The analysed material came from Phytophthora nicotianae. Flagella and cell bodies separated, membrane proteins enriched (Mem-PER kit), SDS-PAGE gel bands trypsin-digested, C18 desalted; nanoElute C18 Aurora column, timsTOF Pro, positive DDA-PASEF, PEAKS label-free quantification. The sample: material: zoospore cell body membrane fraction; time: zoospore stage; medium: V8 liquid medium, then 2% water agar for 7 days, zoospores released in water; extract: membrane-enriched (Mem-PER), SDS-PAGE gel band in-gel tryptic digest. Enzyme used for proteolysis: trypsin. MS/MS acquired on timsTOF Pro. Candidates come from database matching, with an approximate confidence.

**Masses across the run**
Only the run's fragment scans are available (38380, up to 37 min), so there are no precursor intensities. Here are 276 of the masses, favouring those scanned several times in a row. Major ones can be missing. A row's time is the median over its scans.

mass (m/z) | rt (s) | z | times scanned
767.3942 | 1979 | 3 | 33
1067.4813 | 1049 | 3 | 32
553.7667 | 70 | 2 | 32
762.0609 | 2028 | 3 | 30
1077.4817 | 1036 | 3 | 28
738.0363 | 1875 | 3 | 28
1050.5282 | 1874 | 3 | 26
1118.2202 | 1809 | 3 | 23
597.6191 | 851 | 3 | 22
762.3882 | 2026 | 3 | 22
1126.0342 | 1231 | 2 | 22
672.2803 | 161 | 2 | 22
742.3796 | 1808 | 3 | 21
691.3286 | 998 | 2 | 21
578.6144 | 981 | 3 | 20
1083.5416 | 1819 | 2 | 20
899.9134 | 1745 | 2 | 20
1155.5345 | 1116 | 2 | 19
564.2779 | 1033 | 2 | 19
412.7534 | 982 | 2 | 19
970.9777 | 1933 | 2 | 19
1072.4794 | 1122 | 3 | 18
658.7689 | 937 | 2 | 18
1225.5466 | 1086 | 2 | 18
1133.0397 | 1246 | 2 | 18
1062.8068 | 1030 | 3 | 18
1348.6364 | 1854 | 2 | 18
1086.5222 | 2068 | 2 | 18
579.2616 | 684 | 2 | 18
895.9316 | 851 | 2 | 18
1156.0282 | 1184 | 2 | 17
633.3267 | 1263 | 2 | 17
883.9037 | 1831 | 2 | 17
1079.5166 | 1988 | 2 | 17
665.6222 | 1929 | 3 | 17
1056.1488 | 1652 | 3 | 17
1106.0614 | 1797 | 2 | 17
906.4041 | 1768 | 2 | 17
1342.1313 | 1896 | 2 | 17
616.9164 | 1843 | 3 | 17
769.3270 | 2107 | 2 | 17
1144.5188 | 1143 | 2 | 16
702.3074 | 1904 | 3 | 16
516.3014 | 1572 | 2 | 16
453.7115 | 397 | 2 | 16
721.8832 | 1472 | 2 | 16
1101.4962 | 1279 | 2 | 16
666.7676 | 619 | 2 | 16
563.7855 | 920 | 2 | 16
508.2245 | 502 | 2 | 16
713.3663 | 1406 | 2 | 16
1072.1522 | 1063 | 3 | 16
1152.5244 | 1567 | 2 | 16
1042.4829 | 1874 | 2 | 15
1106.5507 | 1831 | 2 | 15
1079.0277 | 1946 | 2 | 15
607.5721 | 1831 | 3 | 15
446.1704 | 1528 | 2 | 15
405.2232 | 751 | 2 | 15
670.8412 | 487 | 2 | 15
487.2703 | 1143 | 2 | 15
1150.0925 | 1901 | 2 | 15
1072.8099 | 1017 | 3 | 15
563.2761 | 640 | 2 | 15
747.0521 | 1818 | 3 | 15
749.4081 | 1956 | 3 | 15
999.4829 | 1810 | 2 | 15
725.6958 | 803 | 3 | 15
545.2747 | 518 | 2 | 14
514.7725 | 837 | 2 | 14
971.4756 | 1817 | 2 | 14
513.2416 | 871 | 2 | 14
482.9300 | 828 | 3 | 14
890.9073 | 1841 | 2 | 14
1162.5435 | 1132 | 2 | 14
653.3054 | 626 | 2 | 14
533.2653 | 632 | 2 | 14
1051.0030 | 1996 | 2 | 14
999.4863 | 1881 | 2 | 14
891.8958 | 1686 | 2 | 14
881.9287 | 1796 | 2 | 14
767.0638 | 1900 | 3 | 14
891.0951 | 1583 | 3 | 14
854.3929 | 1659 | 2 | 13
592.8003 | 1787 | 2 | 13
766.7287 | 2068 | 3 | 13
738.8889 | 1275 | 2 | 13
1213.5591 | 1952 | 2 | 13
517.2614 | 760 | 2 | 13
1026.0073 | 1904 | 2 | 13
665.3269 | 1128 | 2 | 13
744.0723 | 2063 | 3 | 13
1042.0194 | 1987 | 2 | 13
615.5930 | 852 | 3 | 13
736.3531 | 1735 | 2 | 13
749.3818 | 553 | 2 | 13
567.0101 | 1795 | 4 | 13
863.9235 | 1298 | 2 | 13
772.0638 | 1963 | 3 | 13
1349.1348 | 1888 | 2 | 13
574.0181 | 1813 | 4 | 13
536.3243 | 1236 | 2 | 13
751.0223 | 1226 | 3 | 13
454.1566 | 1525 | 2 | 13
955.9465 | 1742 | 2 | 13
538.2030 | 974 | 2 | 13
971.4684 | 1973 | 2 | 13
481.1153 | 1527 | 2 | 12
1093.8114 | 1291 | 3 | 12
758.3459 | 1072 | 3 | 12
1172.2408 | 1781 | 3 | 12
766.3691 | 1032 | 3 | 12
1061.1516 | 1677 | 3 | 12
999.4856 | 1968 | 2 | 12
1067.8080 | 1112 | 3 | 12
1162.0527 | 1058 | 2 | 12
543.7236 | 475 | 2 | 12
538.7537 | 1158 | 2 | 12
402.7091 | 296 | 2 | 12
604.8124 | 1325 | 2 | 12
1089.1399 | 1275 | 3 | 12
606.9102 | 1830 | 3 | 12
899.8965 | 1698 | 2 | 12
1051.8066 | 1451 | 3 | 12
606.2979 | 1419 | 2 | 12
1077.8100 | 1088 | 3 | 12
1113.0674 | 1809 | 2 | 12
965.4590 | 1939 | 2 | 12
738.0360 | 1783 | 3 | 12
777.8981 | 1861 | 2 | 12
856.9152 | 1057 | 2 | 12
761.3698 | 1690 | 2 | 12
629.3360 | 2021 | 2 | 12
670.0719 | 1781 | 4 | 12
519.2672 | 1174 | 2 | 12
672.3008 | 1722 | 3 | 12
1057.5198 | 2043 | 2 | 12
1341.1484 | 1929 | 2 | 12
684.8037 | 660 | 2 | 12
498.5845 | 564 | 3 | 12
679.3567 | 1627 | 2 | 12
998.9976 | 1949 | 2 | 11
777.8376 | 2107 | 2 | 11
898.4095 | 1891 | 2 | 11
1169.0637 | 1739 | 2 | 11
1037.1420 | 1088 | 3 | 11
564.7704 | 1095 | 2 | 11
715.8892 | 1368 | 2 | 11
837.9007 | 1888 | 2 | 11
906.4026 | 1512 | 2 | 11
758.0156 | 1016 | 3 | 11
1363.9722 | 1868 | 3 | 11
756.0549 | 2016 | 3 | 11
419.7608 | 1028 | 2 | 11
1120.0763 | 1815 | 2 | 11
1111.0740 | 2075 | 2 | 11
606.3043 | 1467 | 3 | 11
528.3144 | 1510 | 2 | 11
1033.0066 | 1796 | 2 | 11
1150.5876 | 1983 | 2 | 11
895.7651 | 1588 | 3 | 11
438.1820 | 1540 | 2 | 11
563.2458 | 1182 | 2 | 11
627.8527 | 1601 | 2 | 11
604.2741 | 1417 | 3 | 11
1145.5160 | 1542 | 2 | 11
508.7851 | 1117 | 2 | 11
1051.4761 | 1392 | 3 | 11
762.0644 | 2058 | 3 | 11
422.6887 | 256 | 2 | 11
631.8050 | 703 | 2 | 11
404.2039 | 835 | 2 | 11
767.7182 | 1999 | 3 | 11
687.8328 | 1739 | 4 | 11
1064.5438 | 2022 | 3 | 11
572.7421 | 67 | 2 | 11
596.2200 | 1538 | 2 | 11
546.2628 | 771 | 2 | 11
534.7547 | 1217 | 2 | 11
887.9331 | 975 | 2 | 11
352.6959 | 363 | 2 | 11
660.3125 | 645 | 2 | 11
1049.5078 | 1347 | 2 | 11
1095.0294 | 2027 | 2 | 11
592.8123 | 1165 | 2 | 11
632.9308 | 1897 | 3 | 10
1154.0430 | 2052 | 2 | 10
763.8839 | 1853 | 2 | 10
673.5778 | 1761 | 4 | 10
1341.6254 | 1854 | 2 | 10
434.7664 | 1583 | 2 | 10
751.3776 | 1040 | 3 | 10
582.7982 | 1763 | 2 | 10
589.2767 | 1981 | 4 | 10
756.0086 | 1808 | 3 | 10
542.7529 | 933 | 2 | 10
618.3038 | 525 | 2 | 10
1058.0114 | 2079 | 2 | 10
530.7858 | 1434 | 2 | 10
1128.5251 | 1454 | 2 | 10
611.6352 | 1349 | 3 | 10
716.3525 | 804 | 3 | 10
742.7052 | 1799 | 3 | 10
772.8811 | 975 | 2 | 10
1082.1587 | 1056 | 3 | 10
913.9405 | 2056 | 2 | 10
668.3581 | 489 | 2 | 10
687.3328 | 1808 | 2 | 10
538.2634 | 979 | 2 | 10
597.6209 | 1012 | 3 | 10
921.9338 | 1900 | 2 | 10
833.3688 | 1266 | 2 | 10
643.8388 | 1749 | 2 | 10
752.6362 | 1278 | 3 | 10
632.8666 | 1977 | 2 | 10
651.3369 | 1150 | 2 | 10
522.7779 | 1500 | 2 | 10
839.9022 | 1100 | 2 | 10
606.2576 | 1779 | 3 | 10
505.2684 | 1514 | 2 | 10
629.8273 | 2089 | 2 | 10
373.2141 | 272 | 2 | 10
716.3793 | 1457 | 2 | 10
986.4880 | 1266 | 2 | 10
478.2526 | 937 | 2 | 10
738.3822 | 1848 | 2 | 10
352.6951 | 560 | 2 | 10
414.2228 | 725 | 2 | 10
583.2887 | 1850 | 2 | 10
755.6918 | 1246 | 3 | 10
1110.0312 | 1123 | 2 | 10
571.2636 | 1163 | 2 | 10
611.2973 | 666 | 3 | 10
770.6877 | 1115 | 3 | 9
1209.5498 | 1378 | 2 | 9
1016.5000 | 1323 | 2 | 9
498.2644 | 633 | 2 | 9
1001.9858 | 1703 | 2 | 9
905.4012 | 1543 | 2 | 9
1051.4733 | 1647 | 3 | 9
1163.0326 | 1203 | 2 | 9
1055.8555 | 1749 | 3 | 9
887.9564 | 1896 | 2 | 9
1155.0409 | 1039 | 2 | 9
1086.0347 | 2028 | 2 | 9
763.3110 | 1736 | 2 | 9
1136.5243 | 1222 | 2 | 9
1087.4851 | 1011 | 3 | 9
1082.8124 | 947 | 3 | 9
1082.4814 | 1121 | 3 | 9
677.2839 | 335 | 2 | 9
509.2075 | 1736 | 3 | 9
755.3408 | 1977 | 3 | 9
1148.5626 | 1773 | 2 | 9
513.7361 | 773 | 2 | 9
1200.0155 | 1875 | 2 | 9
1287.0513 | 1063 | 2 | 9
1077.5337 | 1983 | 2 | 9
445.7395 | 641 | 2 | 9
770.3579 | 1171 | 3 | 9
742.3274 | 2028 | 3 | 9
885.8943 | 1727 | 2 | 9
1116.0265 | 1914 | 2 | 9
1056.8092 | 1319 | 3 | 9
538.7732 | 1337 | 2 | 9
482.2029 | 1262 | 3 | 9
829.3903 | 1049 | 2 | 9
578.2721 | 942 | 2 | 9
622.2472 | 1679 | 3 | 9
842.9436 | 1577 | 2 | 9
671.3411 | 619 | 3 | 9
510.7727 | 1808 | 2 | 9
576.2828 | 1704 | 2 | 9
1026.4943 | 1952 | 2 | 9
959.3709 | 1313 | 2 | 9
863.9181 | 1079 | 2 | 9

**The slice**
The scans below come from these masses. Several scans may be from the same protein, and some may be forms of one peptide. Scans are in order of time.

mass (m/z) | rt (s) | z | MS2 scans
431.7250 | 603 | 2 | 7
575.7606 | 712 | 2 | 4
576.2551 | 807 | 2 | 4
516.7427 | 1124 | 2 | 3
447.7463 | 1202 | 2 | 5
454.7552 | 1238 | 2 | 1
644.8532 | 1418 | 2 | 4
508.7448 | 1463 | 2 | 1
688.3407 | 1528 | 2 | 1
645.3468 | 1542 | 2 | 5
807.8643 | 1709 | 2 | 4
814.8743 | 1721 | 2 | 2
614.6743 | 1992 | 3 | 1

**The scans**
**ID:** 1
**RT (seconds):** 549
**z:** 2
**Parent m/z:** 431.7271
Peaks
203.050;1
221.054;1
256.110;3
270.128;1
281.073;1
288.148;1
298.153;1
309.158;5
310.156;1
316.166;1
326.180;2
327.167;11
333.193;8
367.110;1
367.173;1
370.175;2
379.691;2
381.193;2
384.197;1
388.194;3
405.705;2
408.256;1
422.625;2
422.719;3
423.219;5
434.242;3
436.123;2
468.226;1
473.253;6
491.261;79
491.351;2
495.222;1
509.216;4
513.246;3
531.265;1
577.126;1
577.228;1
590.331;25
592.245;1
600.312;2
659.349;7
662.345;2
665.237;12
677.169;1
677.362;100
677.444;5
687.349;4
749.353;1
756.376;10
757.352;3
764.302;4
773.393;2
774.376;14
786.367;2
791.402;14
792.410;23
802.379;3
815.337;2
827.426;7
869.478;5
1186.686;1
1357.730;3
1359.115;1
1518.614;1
Ion assignments:
y2-NH3+: 316.166
y2+: 333.193
precursor-H2O++: 422.719
y3+: 434.242
y4-H2O+: 473.253
y4+: 491.261
y5+: 590.331
y6-H2O+: 659.349
y6+: 677.362
y7-H2O+: 773.393
y7-NH3+: 774.376
y7+: 791.402
Match: ANSVGTWK (very strong, 99%)

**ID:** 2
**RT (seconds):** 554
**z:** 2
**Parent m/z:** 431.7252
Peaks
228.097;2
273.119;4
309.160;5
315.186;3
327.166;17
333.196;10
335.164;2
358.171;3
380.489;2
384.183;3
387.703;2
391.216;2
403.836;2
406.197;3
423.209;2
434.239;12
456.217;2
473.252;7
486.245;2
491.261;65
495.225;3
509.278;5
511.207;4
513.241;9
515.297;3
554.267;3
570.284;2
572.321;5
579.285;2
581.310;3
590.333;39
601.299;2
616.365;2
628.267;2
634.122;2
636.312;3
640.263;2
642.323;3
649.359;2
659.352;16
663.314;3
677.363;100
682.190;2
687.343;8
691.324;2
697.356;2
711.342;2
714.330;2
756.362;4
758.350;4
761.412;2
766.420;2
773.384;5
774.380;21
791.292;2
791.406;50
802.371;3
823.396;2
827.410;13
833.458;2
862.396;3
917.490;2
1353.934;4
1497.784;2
Same precursor as scan 1 and at about the same time. Shared peaks include scan 1's y2+, y3+, y4+, y5+, y6+ and y7+.
Ion assignments:
b3+: 273.119
y2+: 333.196
NSVG internal: 358.171
precursor-NH3++: 423.209
y3+: 434.239
y4-H2O+: 473.252
y4+: 491.261
y5-H2O+: 572.321
y5+: 590.333
y6-H2O+: 659.352
y6+: 677.363
y7-H2O+: 773.384
y7-NH3+: 774.380
y7+: 791.406
Match: ANSVGTWK (very strong, 99%)

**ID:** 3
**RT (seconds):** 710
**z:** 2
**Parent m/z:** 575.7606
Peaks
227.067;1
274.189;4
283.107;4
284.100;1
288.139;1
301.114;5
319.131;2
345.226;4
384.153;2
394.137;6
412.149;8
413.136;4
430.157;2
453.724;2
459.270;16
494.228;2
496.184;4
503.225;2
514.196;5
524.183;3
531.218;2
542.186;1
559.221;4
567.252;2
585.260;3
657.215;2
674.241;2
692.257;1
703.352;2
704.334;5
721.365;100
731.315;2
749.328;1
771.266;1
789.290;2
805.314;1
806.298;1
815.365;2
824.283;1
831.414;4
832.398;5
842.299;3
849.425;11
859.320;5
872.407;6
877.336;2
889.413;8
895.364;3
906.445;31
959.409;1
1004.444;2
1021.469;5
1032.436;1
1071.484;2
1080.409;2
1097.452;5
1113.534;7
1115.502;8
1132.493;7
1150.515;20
Ion assignments:
b2-H2O+: 227.067
y2+: 274.189
DGQ internal: 301.114
y3+: 345.226
b4-H2O+: 412.149
b4-NH3+: 413.136
b4+: 430.157
y8++: 453.724
y4+: 459.270
b5-H2O+: 559.221
precursor-NH3++: 567.252
b6-H2O+: 674.241
b6+: 692.257
y6-H2O+: 703.352
y6-NH3+: 704.334
y6+: 721.365
b7+: 806.298
y7-H2O+: 831.414
y7-NH3+: 832.398
y7+: 849.425
b8-H2O+: 859.320
b8+: 877.336
y8-NH3+: 889.413
y8+: 906.445
y9-NH3+: 1004.444
y9+: 1021.469
precursor+: 1150.515
Match: EDGQFDNAVR (very strong, 99%)

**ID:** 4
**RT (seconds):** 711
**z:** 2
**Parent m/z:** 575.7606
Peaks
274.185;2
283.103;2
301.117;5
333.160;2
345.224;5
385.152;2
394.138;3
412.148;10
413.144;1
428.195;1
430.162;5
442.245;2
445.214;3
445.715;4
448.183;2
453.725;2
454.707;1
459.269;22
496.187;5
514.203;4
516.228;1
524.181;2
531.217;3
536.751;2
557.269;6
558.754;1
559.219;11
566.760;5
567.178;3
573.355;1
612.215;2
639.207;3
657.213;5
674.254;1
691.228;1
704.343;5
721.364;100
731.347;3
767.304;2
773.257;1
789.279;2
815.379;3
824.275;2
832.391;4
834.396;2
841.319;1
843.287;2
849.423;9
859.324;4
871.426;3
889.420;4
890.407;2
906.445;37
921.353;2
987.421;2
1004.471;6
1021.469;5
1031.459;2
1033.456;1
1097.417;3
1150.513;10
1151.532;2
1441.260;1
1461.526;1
The same precursor as scan 3 and at about the same time. Shared peaks include that scan's y2+, y3+, y4+, y6+, y7+, y8+, y8++ and y9+.
Ion assignments:
y2+: 274.185
DGQ internal: 301.117
y3+: 345.224
b4-H2O+: 412.148
b4+: 430.162
y4-NH3+: 442.245
y8-NH3++: 445.214
DGQF internal: 448.183
y8++: 453.725
y4+: 459.269
y5-NH3+: 557.269
b5-H2O+: 559.219
precursor-H2O++: 566.760
y6-NH3+: 704.343
y6+: 721.364
b7-NH3+: 789.279
y7-NH3+: 832.391
y7+: 849.423
b8-H2O+: 859.324
y8-NH3+: 889.420
y8+: 906.445
y9+: 1021.469
precursor+: 1150.513
Match: EDGQFDNAVR (very strong, 99%)

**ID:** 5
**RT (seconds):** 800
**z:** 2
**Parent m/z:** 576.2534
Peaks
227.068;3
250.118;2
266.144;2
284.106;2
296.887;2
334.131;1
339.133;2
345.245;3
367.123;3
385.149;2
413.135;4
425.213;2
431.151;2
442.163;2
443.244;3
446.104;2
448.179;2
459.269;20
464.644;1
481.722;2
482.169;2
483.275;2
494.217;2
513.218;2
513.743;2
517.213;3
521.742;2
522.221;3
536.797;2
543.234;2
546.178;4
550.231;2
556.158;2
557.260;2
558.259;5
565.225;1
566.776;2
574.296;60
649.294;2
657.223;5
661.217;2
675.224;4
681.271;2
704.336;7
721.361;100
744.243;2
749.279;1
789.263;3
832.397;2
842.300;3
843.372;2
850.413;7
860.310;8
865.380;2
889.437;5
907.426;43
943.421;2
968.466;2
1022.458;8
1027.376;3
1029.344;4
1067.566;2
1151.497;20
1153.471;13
Against scan 3, the neutral mass is about 0.99 Da heavier. Shared peaks include scan 3's y4+ and y6+. Shifted by that mass: scan 3's y7+ to 850.413, y8+ to 907.426, y9+ to 1022.458.
Ion assignments:
b2-H2O+: 227.068
b4-H2O+: 413.135
y4+: 459.269
y5-NH3+: 557.260
y5+: 574.296
b6-H2O+: 675.224
y6-NH3+: 704.336
y6+: 721.361
b7-H2O+: 789.263
y7-H2O+: 832.397
y7+: 850.413
b8-H2O+: 860.310
y8+: 907.426
y9+: 1022.458
precursor+: 1151.497
Match: EDGQ[Deamidated]FDNAVR (very strong, 99%)

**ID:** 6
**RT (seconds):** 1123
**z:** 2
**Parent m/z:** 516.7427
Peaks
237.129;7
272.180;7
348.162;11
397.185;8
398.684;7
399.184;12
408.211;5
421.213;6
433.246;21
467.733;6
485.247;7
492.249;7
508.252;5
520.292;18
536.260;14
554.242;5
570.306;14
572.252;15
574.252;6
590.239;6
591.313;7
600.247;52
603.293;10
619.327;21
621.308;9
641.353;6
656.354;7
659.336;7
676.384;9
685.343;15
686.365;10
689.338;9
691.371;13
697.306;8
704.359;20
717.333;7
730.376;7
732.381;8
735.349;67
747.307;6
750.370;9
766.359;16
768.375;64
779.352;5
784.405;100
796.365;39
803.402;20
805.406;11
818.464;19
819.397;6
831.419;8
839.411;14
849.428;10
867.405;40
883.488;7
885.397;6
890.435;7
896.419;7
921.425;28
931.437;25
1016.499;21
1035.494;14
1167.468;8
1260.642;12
Ion assignments:
b3+: 348.162
b7++: 398.684
y4+: 433.246
y5+: 570.306
a5+: 572.252
b5+: 600.247
y6+: 685.343
b6+: 697.306
a7+: 768.375
y7+: 784.405
b7+: 796.365
a8+: 839.411
b8+: 867.405
y8+: 931.437
Match: TM[Oxidation]VDHPVAF (very strong, 99%)

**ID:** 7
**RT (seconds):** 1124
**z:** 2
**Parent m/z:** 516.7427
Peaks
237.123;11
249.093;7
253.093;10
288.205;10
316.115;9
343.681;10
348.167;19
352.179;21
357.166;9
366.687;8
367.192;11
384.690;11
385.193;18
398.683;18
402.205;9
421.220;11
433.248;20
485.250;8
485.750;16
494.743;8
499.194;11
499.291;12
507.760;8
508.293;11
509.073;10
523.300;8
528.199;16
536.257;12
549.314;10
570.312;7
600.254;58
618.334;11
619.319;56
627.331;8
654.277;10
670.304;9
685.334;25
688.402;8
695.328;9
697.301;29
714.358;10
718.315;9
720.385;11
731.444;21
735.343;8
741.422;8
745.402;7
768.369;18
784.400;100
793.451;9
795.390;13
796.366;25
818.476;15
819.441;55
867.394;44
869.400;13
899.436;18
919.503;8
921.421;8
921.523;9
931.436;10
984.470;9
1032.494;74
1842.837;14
Same precursor as scan 6 and at about the same time. The peaks in common include scan 6's b7+, b7++, b8+, y4+, y5+, y6+, y7+ and y8+.
Ion assignments:
y2+: 237.123
b2+: 249.093
b7++: 398.683
y4+: 433.248
y5+: 570.312
b5+: 600.254
y6+: 685.334
b6+: 697.301
a7+: 768.369
y7+: 784.400
b7+: 796.366
b8+: 867.394
y8+: 931.436
Match: TM[Oxidation]VDHPVAF (very strong, 99%)

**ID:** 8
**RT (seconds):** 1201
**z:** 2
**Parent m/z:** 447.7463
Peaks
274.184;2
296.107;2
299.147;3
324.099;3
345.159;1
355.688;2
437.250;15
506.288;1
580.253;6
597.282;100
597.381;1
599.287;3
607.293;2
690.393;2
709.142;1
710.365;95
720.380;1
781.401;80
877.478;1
Ion assignments:
y2+: 274.184
C[Carbamidomethyl]Y-CO internal: 296.107
y4++: 299.147
C[Carbamidomethyl]Y internal: 324.099
AIC[Carbamidomethyl] internal: 345.159
y5++: 355.688
y3+: 437.250
y4-NH3+: 580.253
y4+: 597.282
y5+: 710.365
b6+: 720.380
y6+: 781.401
Match: LAIC[Carbamidomethyl]YVR (very strong, 99%)

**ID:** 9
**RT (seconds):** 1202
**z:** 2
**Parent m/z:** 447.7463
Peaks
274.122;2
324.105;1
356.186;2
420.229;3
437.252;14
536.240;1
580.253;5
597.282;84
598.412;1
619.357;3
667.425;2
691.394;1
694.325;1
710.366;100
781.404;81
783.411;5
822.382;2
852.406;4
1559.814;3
Same precursor as scan 8 and at about the same time. The peaks in common include that scan's y3+, y4+, y5+ and y6+.
Ion assignments:
IC[Carbamidomethyl] internal: 274.122
y3-NH3+: 420.229
y3+: 437.252
y4-NH3+: 580.253
y4+: 597.282
y5+: 710.366
y6+: 781.404
Match: LAIC[Carbamidomethyl]YVR (very strong, 98%)

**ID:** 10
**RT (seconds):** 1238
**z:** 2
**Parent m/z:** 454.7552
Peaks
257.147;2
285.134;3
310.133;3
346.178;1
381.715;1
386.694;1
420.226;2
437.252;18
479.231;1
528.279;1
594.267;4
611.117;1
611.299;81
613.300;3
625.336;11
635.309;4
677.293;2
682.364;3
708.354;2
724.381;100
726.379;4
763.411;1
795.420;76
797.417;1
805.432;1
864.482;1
Compared with scan 8, the neutral mass is about 14.02 Da heavier. The peaks in common include that scan's y3+. Shifted by that mass: scan 8's y4+ to 611.299, y5+ to 724.381, y6+ to 795.420.
Ion assignments:
y3-NH3+: 420.226
y3+: 437.252
y4-NH3+: 594.267
y4+: 611.299
y5+: 724.381
y6+: 795.420
Match: LAIC[Propionamide]YVR (strong, 90%)

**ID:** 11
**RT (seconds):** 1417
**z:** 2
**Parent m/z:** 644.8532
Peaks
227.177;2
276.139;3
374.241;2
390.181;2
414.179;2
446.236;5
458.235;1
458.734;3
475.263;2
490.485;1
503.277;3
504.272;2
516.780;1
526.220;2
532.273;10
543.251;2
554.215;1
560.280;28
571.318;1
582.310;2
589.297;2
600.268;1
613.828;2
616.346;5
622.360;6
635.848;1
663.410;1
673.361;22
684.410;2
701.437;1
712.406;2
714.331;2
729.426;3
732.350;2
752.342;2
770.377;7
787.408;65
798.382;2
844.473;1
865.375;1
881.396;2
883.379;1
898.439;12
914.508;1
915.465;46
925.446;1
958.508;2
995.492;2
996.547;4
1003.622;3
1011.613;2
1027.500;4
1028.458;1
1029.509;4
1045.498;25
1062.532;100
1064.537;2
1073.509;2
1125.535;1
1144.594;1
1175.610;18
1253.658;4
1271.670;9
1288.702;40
Ion assignments:
b2+: 227.177
b3+: 374.241
y4+: 446.236
y8++: 458.235
y5-NH3+: 543.251
y5+: 560.280
b5+: 616.346
precursor-H2O++: 635.848
y6+: 673.361
a6+: 701.437
b6-NH3+: 712.406
b6+: 729.426
y7-NH3+: 770.377
y7+: 787.408
y8-NH3+: 898.439
y8+: 915.465
y9-NH3+: 1045.498
y9+: 1062.532
y10+: 1175.610
precursor+: 1288.702
Match: LLFQNINNNAK (very strong, 99%)

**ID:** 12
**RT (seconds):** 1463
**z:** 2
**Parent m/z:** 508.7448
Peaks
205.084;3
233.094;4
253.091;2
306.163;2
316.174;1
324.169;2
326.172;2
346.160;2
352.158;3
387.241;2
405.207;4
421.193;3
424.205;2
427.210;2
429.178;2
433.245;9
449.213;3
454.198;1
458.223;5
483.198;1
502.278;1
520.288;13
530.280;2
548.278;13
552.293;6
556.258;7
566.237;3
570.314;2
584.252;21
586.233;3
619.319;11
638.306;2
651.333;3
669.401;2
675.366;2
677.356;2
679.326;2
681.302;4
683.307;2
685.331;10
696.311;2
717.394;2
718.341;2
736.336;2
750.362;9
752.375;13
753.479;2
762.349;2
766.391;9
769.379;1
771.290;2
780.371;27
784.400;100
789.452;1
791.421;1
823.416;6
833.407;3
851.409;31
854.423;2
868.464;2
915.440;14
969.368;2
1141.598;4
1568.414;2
Relative to scan 6, the neutral mass is about 16.00 Da lighter. Recurring here: scan 6's y4+, y6+ and y7+. Moved by the same mass: that scan's b5+ to 584.252, b6+ to 681.302, b7+ to 780.371, b8+ to 851.409, y8+ to 915.440.
Ion assignments:
b2+: 233.094
DH internal: 253.091
b4-H2O+: 429.178
y4+: 433.245
VDHP internal: 449.213
y8++: 458.223
a5+: 556.258
b5-H2O+: 566.237
b5+: 584.252
b6+: 681.302
y6+: 685.331
a7+: 752.375
y7-H2O+: 766.391
b7+: 780.371
y7+: 784.400
a8+: 823.416
b8+: 851.409
y8+: 915.440
Match: TMVDHPVAF (very strong, 99%)

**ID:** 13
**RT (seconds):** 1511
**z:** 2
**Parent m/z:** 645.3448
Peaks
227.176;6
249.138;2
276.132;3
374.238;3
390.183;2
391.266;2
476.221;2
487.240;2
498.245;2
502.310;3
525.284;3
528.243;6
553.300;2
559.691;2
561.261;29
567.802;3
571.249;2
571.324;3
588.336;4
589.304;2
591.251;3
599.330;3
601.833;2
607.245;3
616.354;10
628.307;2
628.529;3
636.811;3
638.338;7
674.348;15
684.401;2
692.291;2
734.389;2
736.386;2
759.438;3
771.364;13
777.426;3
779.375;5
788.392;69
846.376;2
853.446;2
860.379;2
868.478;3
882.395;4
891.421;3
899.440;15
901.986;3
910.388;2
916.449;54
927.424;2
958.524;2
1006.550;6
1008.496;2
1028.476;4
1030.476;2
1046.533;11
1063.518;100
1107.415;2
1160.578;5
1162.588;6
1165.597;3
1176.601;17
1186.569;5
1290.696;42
Ion assignments:
b2+: 227.176
y5+: 561.261
y6+: 674.348
y7-NH3+: 771.364
y7+: 788.392
y8+: 916.449
y9+: 1063.518
y10+: 1176.601
Match: LLFQNINN[Deamidated]NAK (very weak, 35%) or LLFQNINNN[Deamidated]AK (very weak, 30%) or LLFQNIN[Deamidated]NNAK (very weak, 30%)

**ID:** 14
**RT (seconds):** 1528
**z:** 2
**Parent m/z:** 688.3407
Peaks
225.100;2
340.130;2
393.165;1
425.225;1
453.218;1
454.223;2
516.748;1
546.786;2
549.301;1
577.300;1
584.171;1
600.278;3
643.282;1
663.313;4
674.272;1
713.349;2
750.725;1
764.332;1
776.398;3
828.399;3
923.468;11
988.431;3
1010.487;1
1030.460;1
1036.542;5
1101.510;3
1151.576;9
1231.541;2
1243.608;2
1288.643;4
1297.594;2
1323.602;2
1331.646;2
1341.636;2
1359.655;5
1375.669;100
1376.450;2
Ion assignments:
b2+: 225.100
b3+: 340.130
b4+: 453.218
b5+: 600.278
y5+: 663.313
b6+: 713.349
y6+: 776.398
b7+: 828.399
y7+: 923.468
b8+: 988.431
y8+: 1036.542
b9+: 1101.510
y9+: 1151.576
y10+: 1288.643
precursor+: 1375.669
Match: SHDLFLDC[Carbamidomethyl]IQK (very strong, 99%)

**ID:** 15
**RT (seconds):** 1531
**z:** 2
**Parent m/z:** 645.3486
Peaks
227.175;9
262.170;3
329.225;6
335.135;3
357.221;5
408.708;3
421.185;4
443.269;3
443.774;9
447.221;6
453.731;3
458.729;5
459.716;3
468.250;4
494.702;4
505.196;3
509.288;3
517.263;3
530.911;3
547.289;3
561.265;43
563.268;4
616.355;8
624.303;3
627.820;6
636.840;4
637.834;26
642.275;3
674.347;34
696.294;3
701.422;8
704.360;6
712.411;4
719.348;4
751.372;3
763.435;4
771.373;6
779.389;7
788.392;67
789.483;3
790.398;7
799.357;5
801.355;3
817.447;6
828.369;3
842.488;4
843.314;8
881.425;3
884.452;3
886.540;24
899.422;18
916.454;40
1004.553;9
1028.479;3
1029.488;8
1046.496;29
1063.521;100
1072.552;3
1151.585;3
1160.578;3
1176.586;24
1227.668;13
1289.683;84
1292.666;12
Relative to scan 11, the neutral mass is about 0.99 Da heavier. Shared peaks include that scan's b2+ and b5+. Moved by the same mass: scan 11's y4+ to 447.221, y5+ to 561.265, y6+ to 674.347, y7+ to 788.392, y8+ to 916.454.
Ion assignments:
b2+: 227.175
y4+: 447.221
y8++: 458.729
y5+: 561.265
b5+: 616.355
precursor-NH3++: 636.840
y6+: 674.347
b6-NH3+: 712.411
y7-NH3+: 771.373
y7+: 788.392
y8-NH3+: 899.422
y8+: 916.454
y9-NH3+: 1046.496
y9+: 1063.521
b9+: 1072.552
y10+: 1176.586
precursor+: 1289.683
Match: LLFQNINNN[Deamidated]AK (weak, 50%) or LLFQNINN[Deamidated]NAK (weak, 45%)

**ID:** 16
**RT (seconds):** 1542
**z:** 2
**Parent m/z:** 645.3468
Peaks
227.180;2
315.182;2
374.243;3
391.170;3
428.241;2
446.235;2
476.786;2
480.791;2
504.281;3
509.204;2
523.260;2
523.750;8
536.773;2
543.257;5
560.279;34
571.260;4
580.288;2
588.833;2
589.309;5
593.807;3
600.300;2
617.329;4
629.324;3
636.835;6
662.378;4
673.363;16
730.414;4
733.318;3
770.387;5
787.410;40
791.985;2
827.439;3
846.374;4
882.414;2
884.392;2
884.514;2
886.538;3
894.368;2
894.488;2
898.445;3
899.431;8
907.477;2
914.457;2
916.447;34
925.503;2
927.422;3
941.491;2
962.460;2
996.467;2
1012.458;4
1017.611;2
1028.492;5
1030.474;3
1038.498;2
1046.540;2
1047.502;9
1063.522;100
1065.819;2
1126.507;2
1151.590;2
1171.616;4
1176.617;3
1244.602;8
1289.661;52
Compared with scan 11, the neutral mass is about 0.99 Da heavier. Recurring here: scan 11's b3+, y4+, y5+, y6+ and y7+. Shifted by that mass: scan 11's b5+ to 617.329, b6+ to 730.414, y8+ to 916.447, y9+ to 1063.522.
Ion assignments:
b3+: 374.243
y4+: 446.235
y9-NH3++: 523.750
y5-NH3+: 543.257
y5+: 560.279
y10-NH3++: 580.288
b5-NH3+: 600.300
b5+: 617.329
precursor-NH3++: 636.835
y6+: 673.363
b6+: 730.414
y7-NH3+: 770.387
y7+: 787.410
b7-NH3+: 827.439
y8-NH3+: 899.431
y8+: 916.447
y9+: 1063.522
Match: LLFQ[Deamidated]NINNNAK (very strong, 98%)

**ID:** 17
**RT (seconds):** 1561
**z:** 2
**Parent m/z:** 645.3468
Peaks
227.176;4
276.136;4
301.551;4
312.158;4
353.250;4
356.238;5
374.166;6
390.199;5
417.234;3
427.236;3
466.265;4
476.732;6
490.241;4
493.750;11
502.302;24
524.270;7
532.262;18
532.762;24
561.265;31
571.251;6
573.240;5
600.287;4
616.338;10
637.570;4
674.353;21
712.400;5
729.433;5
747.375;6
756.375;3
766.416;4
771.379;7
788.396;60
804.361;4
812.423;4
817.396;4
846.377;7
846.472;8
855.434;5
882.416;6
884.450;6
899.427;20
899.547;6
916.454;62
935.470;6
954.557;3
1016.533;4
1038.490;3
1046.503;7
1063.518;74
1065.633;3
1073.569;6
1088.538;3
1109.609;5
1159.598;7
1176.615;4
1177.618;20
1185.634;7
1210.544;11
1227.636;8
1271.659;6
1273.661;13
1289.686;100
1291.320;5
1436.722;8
Ion assignments:
b2+: 227.176
FQ internal: 276.136
b3-H2O+: 356.238
b4+: 502.302
y9++: 532.262
y9++ M+1: 532.762
y5+: 561.265
b5+: 616.338
y6+: 674.353
b6-NH3+: 712.400
b6+: 729.433
y7+: 788.396
y8-NH3+: 899.427
y8+: 916.454
y9-NH3+: 1046.503
y9+: 1063.518
y10+: 1176.615
precursor+: 1289.686
Match: LLFQNINN[Deamidated]NAK (weak, 40%) or LLFQNIN[Deamidated]NNAK (very weak, 30%) or LLFQNINNN[Deamidated]AK (very weak, 25%)

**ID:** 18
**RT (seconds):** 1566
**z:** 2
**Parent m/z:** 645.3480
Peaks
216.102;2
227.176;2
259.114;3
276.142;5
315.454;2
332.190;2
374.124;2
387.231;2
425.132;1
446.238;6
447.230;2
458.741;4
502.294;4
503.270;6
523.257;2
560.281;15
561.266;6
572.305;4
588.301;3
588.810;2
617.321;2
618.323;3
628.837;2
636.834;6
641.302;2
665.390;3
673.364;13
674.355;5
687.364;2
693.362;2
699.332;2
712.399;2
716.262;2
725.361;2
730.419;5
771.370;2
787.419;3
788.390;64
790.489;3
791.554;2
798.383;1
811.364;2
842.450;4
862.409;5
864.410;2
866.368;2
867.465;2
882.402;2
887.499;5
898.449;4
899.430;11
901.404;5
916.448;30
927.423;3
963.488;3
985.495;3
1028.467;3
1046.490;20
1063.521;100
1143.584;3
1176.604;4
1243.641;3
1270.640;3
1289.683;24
Same precursor as scan 16 and at about the same time. A modification may sit on another residue here, which would move the fragments between the two sites. Recurring here: that scan's b5+, b6+, y4+, y5+, y6+, y8+ and y9+.
Ion assignments:
b2+: 227.176
y3+: 332.190
y4+: 446.238
y5+: 560.281
y10++: 588.810
b5+: 617.321
precursor-NH3++: 636.834
y6+: 673.364
b6-H2O+: 712.399
b6+: 730.419
y7-NH3+: 771.370
y7+: 788.390
y8-NH3+: 899.430
y8+: 916.448
y9-NH3+: 1046.490
y9+: 1063.521
b10+: 1143.584
y10+: 1176.604
precursor+: 1289.683
Match: LLFQN[Deamidated]INNNAK (strong, 95%)

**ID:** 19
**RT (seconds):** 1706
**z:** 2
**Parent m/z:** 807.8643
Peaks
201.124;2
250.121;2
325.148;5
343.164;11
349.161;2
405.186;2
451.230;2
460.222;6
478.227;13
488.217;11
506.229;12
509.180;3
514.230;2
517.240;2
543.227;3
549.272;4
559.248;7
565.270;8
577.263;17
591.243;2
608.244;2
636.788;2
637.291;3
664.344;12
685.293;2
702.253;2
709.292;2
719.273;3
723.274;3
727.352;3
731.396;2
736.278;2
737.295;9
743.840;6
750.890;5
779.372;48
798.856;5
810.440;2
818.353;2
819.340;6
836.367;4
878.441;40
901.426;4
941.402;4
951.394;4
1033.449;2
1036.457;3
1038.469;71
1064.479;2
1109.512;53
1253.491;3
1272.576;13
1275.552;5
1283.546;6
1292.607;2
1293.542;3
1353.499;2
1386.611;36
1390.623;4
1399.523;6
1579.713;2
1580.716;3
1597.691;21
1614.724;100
Ion assignments:
a2+: 201.124
b3-H2O+: 325.148
b3+: 343.164
y3+: 451.230
b4-H2O+: 488.217
b4+: 506.229
NYAC[Carbamidomethyl] internal: 509.180
a5+: 549.272
b5-H2O+: 559.248
y4+: 565.270
b5+: 577.263
y10++: 636.788
y5+: 664.344
y11-NH3++: 685.293
b6-H2O+: 719.273
b6+: 737.295
y6+: 779.372
precursor-H2O++: 798.856
b7-H2O+: 818.353
b7-NH3+: 819.340
b7+: 836.367
y7+: 878.441
b8+: 951.394
b9-NH3+: 1033.449
y8+: 1038.469
y9+: 1109.512
y10+: 1272.576
b11-H2O+: 1275.552
b11+: 1293.542
y11+: 1386.611
precursor+: 1614.724
Match: EVNYAC[Carbamidomethyl]VDVNEFR (very strong, 99%)

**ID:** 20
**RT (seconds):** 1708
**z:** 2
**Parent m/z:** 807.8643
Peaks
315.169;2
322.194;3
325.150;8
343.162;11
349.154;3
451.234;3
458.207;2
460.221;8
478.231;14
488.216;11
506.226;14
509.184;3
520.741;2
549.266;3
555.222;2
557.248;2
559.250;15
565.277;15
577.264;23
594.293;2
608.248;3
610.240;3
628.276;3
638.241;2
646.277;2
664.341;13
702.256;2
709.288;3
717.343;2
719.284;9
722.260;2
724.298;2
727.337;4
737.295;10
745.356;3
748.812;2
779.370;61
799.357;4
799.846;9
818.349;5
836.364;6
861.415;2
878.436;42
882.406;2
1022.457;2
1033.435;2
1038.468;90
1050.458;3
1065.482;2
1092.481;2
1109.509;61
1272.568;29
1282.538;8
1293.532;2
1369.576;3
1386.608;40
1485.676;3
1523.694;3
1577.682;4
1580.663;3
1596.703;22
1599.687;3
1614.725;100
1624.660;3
Same precursor as scan 19 and at about the same time. Recurring here: scan 19's y4+, y5+, y6+, y7+, y8+, y9+, y10+ and y11+.
Ion assignments:
a3+: 315.169
b3-H2O+: 325.150
b3+: 343.162
NYA internal: 349.154
y3+: 451.234
a4+: 478.231
b4-H2O+: 488.216
b4+: 506.226
NYAC[Carbamidomethyl] internal: 509.184
a5+: 549.266
b5-H2O+: 559.250
y4+: 565.277
b5+: 577.264
y10-NH3++: 628.276
y5+: 664.341
b6-H2O+: 719.284
b6+: 737.295
y6+: 779.370
precursor-NH3++: 799.357
b7-H2O+: 818.349
b7+: 836.364
y7-NH3+: 861.415
y7+: 878.436
a9+: 1022.457
b9-NH3+: 1033.435
y8+: 1038.468
b9+: 1050.458
y9-NH3+: 1092.481
y9+: 1109.509
y10+: 1272.568
b11+: 1293.532
y11-NH3+: 1369.576
y11+: 1386.608
y12+: 1485.676
precursor+: 1614.725
Match: EVNYAC[Carbamidomethyl]VDVNEFR (very strong, 99%)

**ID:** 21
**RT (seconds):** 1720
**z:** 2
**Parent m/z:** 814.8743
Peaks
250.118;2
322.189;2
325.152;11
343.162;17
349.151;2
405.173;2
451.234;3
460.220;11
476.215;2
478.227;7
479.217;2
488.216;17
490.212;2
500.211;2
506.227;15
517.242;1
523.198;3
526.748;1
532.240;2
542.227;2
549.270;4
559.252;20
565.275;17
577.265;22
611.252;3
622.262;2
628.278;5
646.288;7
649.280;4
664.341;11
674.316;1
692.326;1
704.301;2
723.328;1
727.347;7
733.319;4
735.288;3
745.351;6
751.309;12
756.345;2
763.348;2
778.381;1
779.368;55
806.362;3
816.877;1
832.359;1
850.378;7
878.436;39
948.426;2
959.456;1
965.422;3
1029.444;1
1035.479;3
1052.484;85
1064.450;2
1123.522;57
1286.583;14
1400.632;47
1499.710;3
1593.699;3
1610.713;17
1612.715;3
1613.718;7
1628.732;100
Against scan 19, the neutral mass is about 14.02 Da heavier. The peaks in common include scan 19's b3+, b4+, b5+, y3+, y4+, y5+, y6+ and y7+. Moved by the same mass: that scan's b6+ to 751.309, b7+ to 850.378, y8+ to 1052.484, y9+ to 1123.522, y10+ to 1286.583.
Ion assignments:
y2+: 322.189
b3-H2O+: 325.152
b3+: 343.162
NYA internal: 349.151
y3+: 451.234
b4-H2O+: 488.216
b4+: 506.227
NYAC[Propionamide] internal: 523.198
y8++: 526.748
a5+: 549.270
b5-H2O+: 559.252
y4+: 565.275
b5+: 577.265
y5+: 664.341
b6+: 751.309
y6+: 779.368
precursor-NH3++: 806.362
b7-H2O+: 832.359
b7+: 850.378
y7+: 878.436
y8+: 1052.484
y9+: 1123.522
y10+: 1286.583
y11+: 1400.632
y12+: 1499.710
precursor+: 1628.732
Match: EVNYAC[Propionamide]VDVNEFR (strong, 90%)

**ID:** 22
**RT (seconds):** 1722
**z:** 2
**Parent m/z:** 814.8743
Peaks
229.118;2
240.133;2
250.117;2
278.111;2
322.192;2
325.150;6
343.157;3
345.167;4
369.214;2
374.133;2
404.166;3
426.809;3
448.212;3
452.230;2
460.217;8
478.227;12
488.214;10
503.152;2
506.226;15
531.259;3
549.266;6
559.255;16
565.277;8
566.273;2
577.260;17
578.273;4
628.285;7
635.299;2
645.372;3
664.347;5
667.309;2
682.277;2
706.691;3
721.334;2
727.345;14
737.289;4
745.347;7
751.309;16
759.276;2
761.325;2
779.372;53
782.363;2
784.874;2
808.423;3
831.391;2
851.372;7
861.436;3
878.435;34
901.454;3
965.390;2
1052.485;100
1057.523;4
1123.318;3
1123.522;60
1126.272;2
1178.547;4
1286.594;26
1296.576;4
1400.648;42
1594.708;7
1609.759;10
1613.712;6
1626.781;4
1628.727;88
The same precursor as scan 21 and at about the same time. The peaks in common include scan 21's y4+, y5+, y6+, y7+, y8+, y9+, y10+ and y11+.
Ion assignments:
b2+: 229.118
y2+: 322.192
b3-H2O+: 325.150
b3+: 343.157
a4+: 478.227
b4-H2O+: 488.214
b4+: 506.226
a5+: 549.266
b5-H2O+: 559.255
y4+: 565.277
b5+: 577.260
y5+: 664.347
b6+: 751.309
y6+: 779.372
y7+: 878.435
b8+: 965.390
y8+: 1052.485
y9+: 1123.522
y10+: 1286.594
y11+: 1400.648
Match: EVNYAC[Propionamide]VDVNEFR (strong, 90%)

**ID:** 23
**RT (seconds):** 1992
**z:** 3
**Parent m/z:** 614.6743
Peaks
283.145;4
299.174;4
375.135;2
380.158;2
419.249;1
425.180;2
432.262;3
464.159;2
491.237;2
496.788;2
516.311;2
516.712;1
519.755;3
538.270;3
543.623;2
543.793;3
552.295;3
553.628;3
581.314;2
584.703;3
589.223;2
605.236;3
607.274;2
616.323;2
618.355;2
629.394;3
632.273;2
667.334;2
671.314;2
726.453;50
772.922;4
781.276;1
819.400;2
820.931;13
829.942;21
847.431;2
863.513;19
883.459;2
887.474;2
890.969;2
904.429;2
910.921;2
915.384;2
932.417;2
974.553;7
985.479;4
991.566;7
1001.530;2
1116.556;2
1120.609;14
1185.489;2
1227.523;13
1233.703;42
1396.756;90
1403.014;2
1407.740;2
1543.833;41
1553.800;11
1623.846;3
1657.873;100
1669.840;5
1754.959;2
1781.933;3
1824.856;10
Ion assignments:
b3+: 299.174
NFY internal: 425.180
y7++: 432.262
y4+: 516.311
INFY internal: 538.270
y9-NH3++: 552.295
y5+: 629.394
y6+: 726.453
y13-NH3++: 820.931
y7+: 863.513
y8-NH3+: 974.553
y8+: 991.566
b9+: 1116.556
y9+: 1120.609
y10+: 1233.703
y11+: 1396.756
y12+: 1543.833
y13+: 1657.873
Match: AINFYLEQHPLELVR (very strong, 99%)

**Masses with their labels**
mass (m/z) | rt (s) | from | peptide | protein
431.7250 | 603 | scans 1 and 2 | ANSVGTWK | Clathrin heavy chain (W2GVQ7)
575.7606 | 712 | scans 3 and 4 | EDGQFDNAVR | Clathrin heavy chain (W2GVQ7)
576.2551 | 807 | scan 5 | EDGQ[Deamidated]FDNAVR | Clathrin heavy chain (W2GVQ7)
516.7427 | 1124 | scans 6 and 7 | TM[Oxidation]VDHPVAF | Clathrin heavy chain (W2GVQ7)
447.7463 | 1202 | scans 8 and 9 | LAIC[Carbamidomethyl]YVR | Clathrin heavy chain (W2GVQ7)
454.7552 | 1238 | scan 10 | LAIC[Propionamide]YVR | Clathrin heavy chain (W2GVQ7)
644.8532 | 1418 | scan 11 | LLFQNINNNAK | Clathrin heavy chain (W2GVQ7)
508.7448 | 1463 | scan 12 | TMVDHPVAF | Clathrin heavy chain (W2GVQ7)
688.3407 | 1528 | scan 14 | SHDLFLDC[Carbamidomethyl]IQK | Clathrin heavy chain (W2GVQ7)
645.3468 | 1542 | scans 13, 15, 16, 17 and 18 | LLFQ[Deamidated]NINNNAK | Clathrin heavy chain (W2GVQ7)
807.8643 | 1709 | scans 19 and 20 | EVNYAC[Carbamidomethyl]VDVNEFR | Clathrin heavy chain (W2GVQ7)
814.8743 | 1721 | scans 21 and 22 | EVNYAC[Propionamide]VDVNEFR | Clathrin heavy chain (W2GVQ7)
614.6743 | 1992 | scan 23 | AINFYLEQHPLELVR | Clathrin heavy chain (W2GVQ7)

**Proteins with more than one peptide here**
- Scans 1, 2, 3, 4, 5, 6, 7, 8, 9, 10, 11, 12, 13, 14, 15, 16, 17, 18, 19, 20, 21, 22 and 23: 8 peptides of Clathrin heavy chain (L915_08423, W2GVQ7). These scans cover residues 1232-1249, 1263-1283, 1383-1412 and 1422-1436 of its 1719 residues.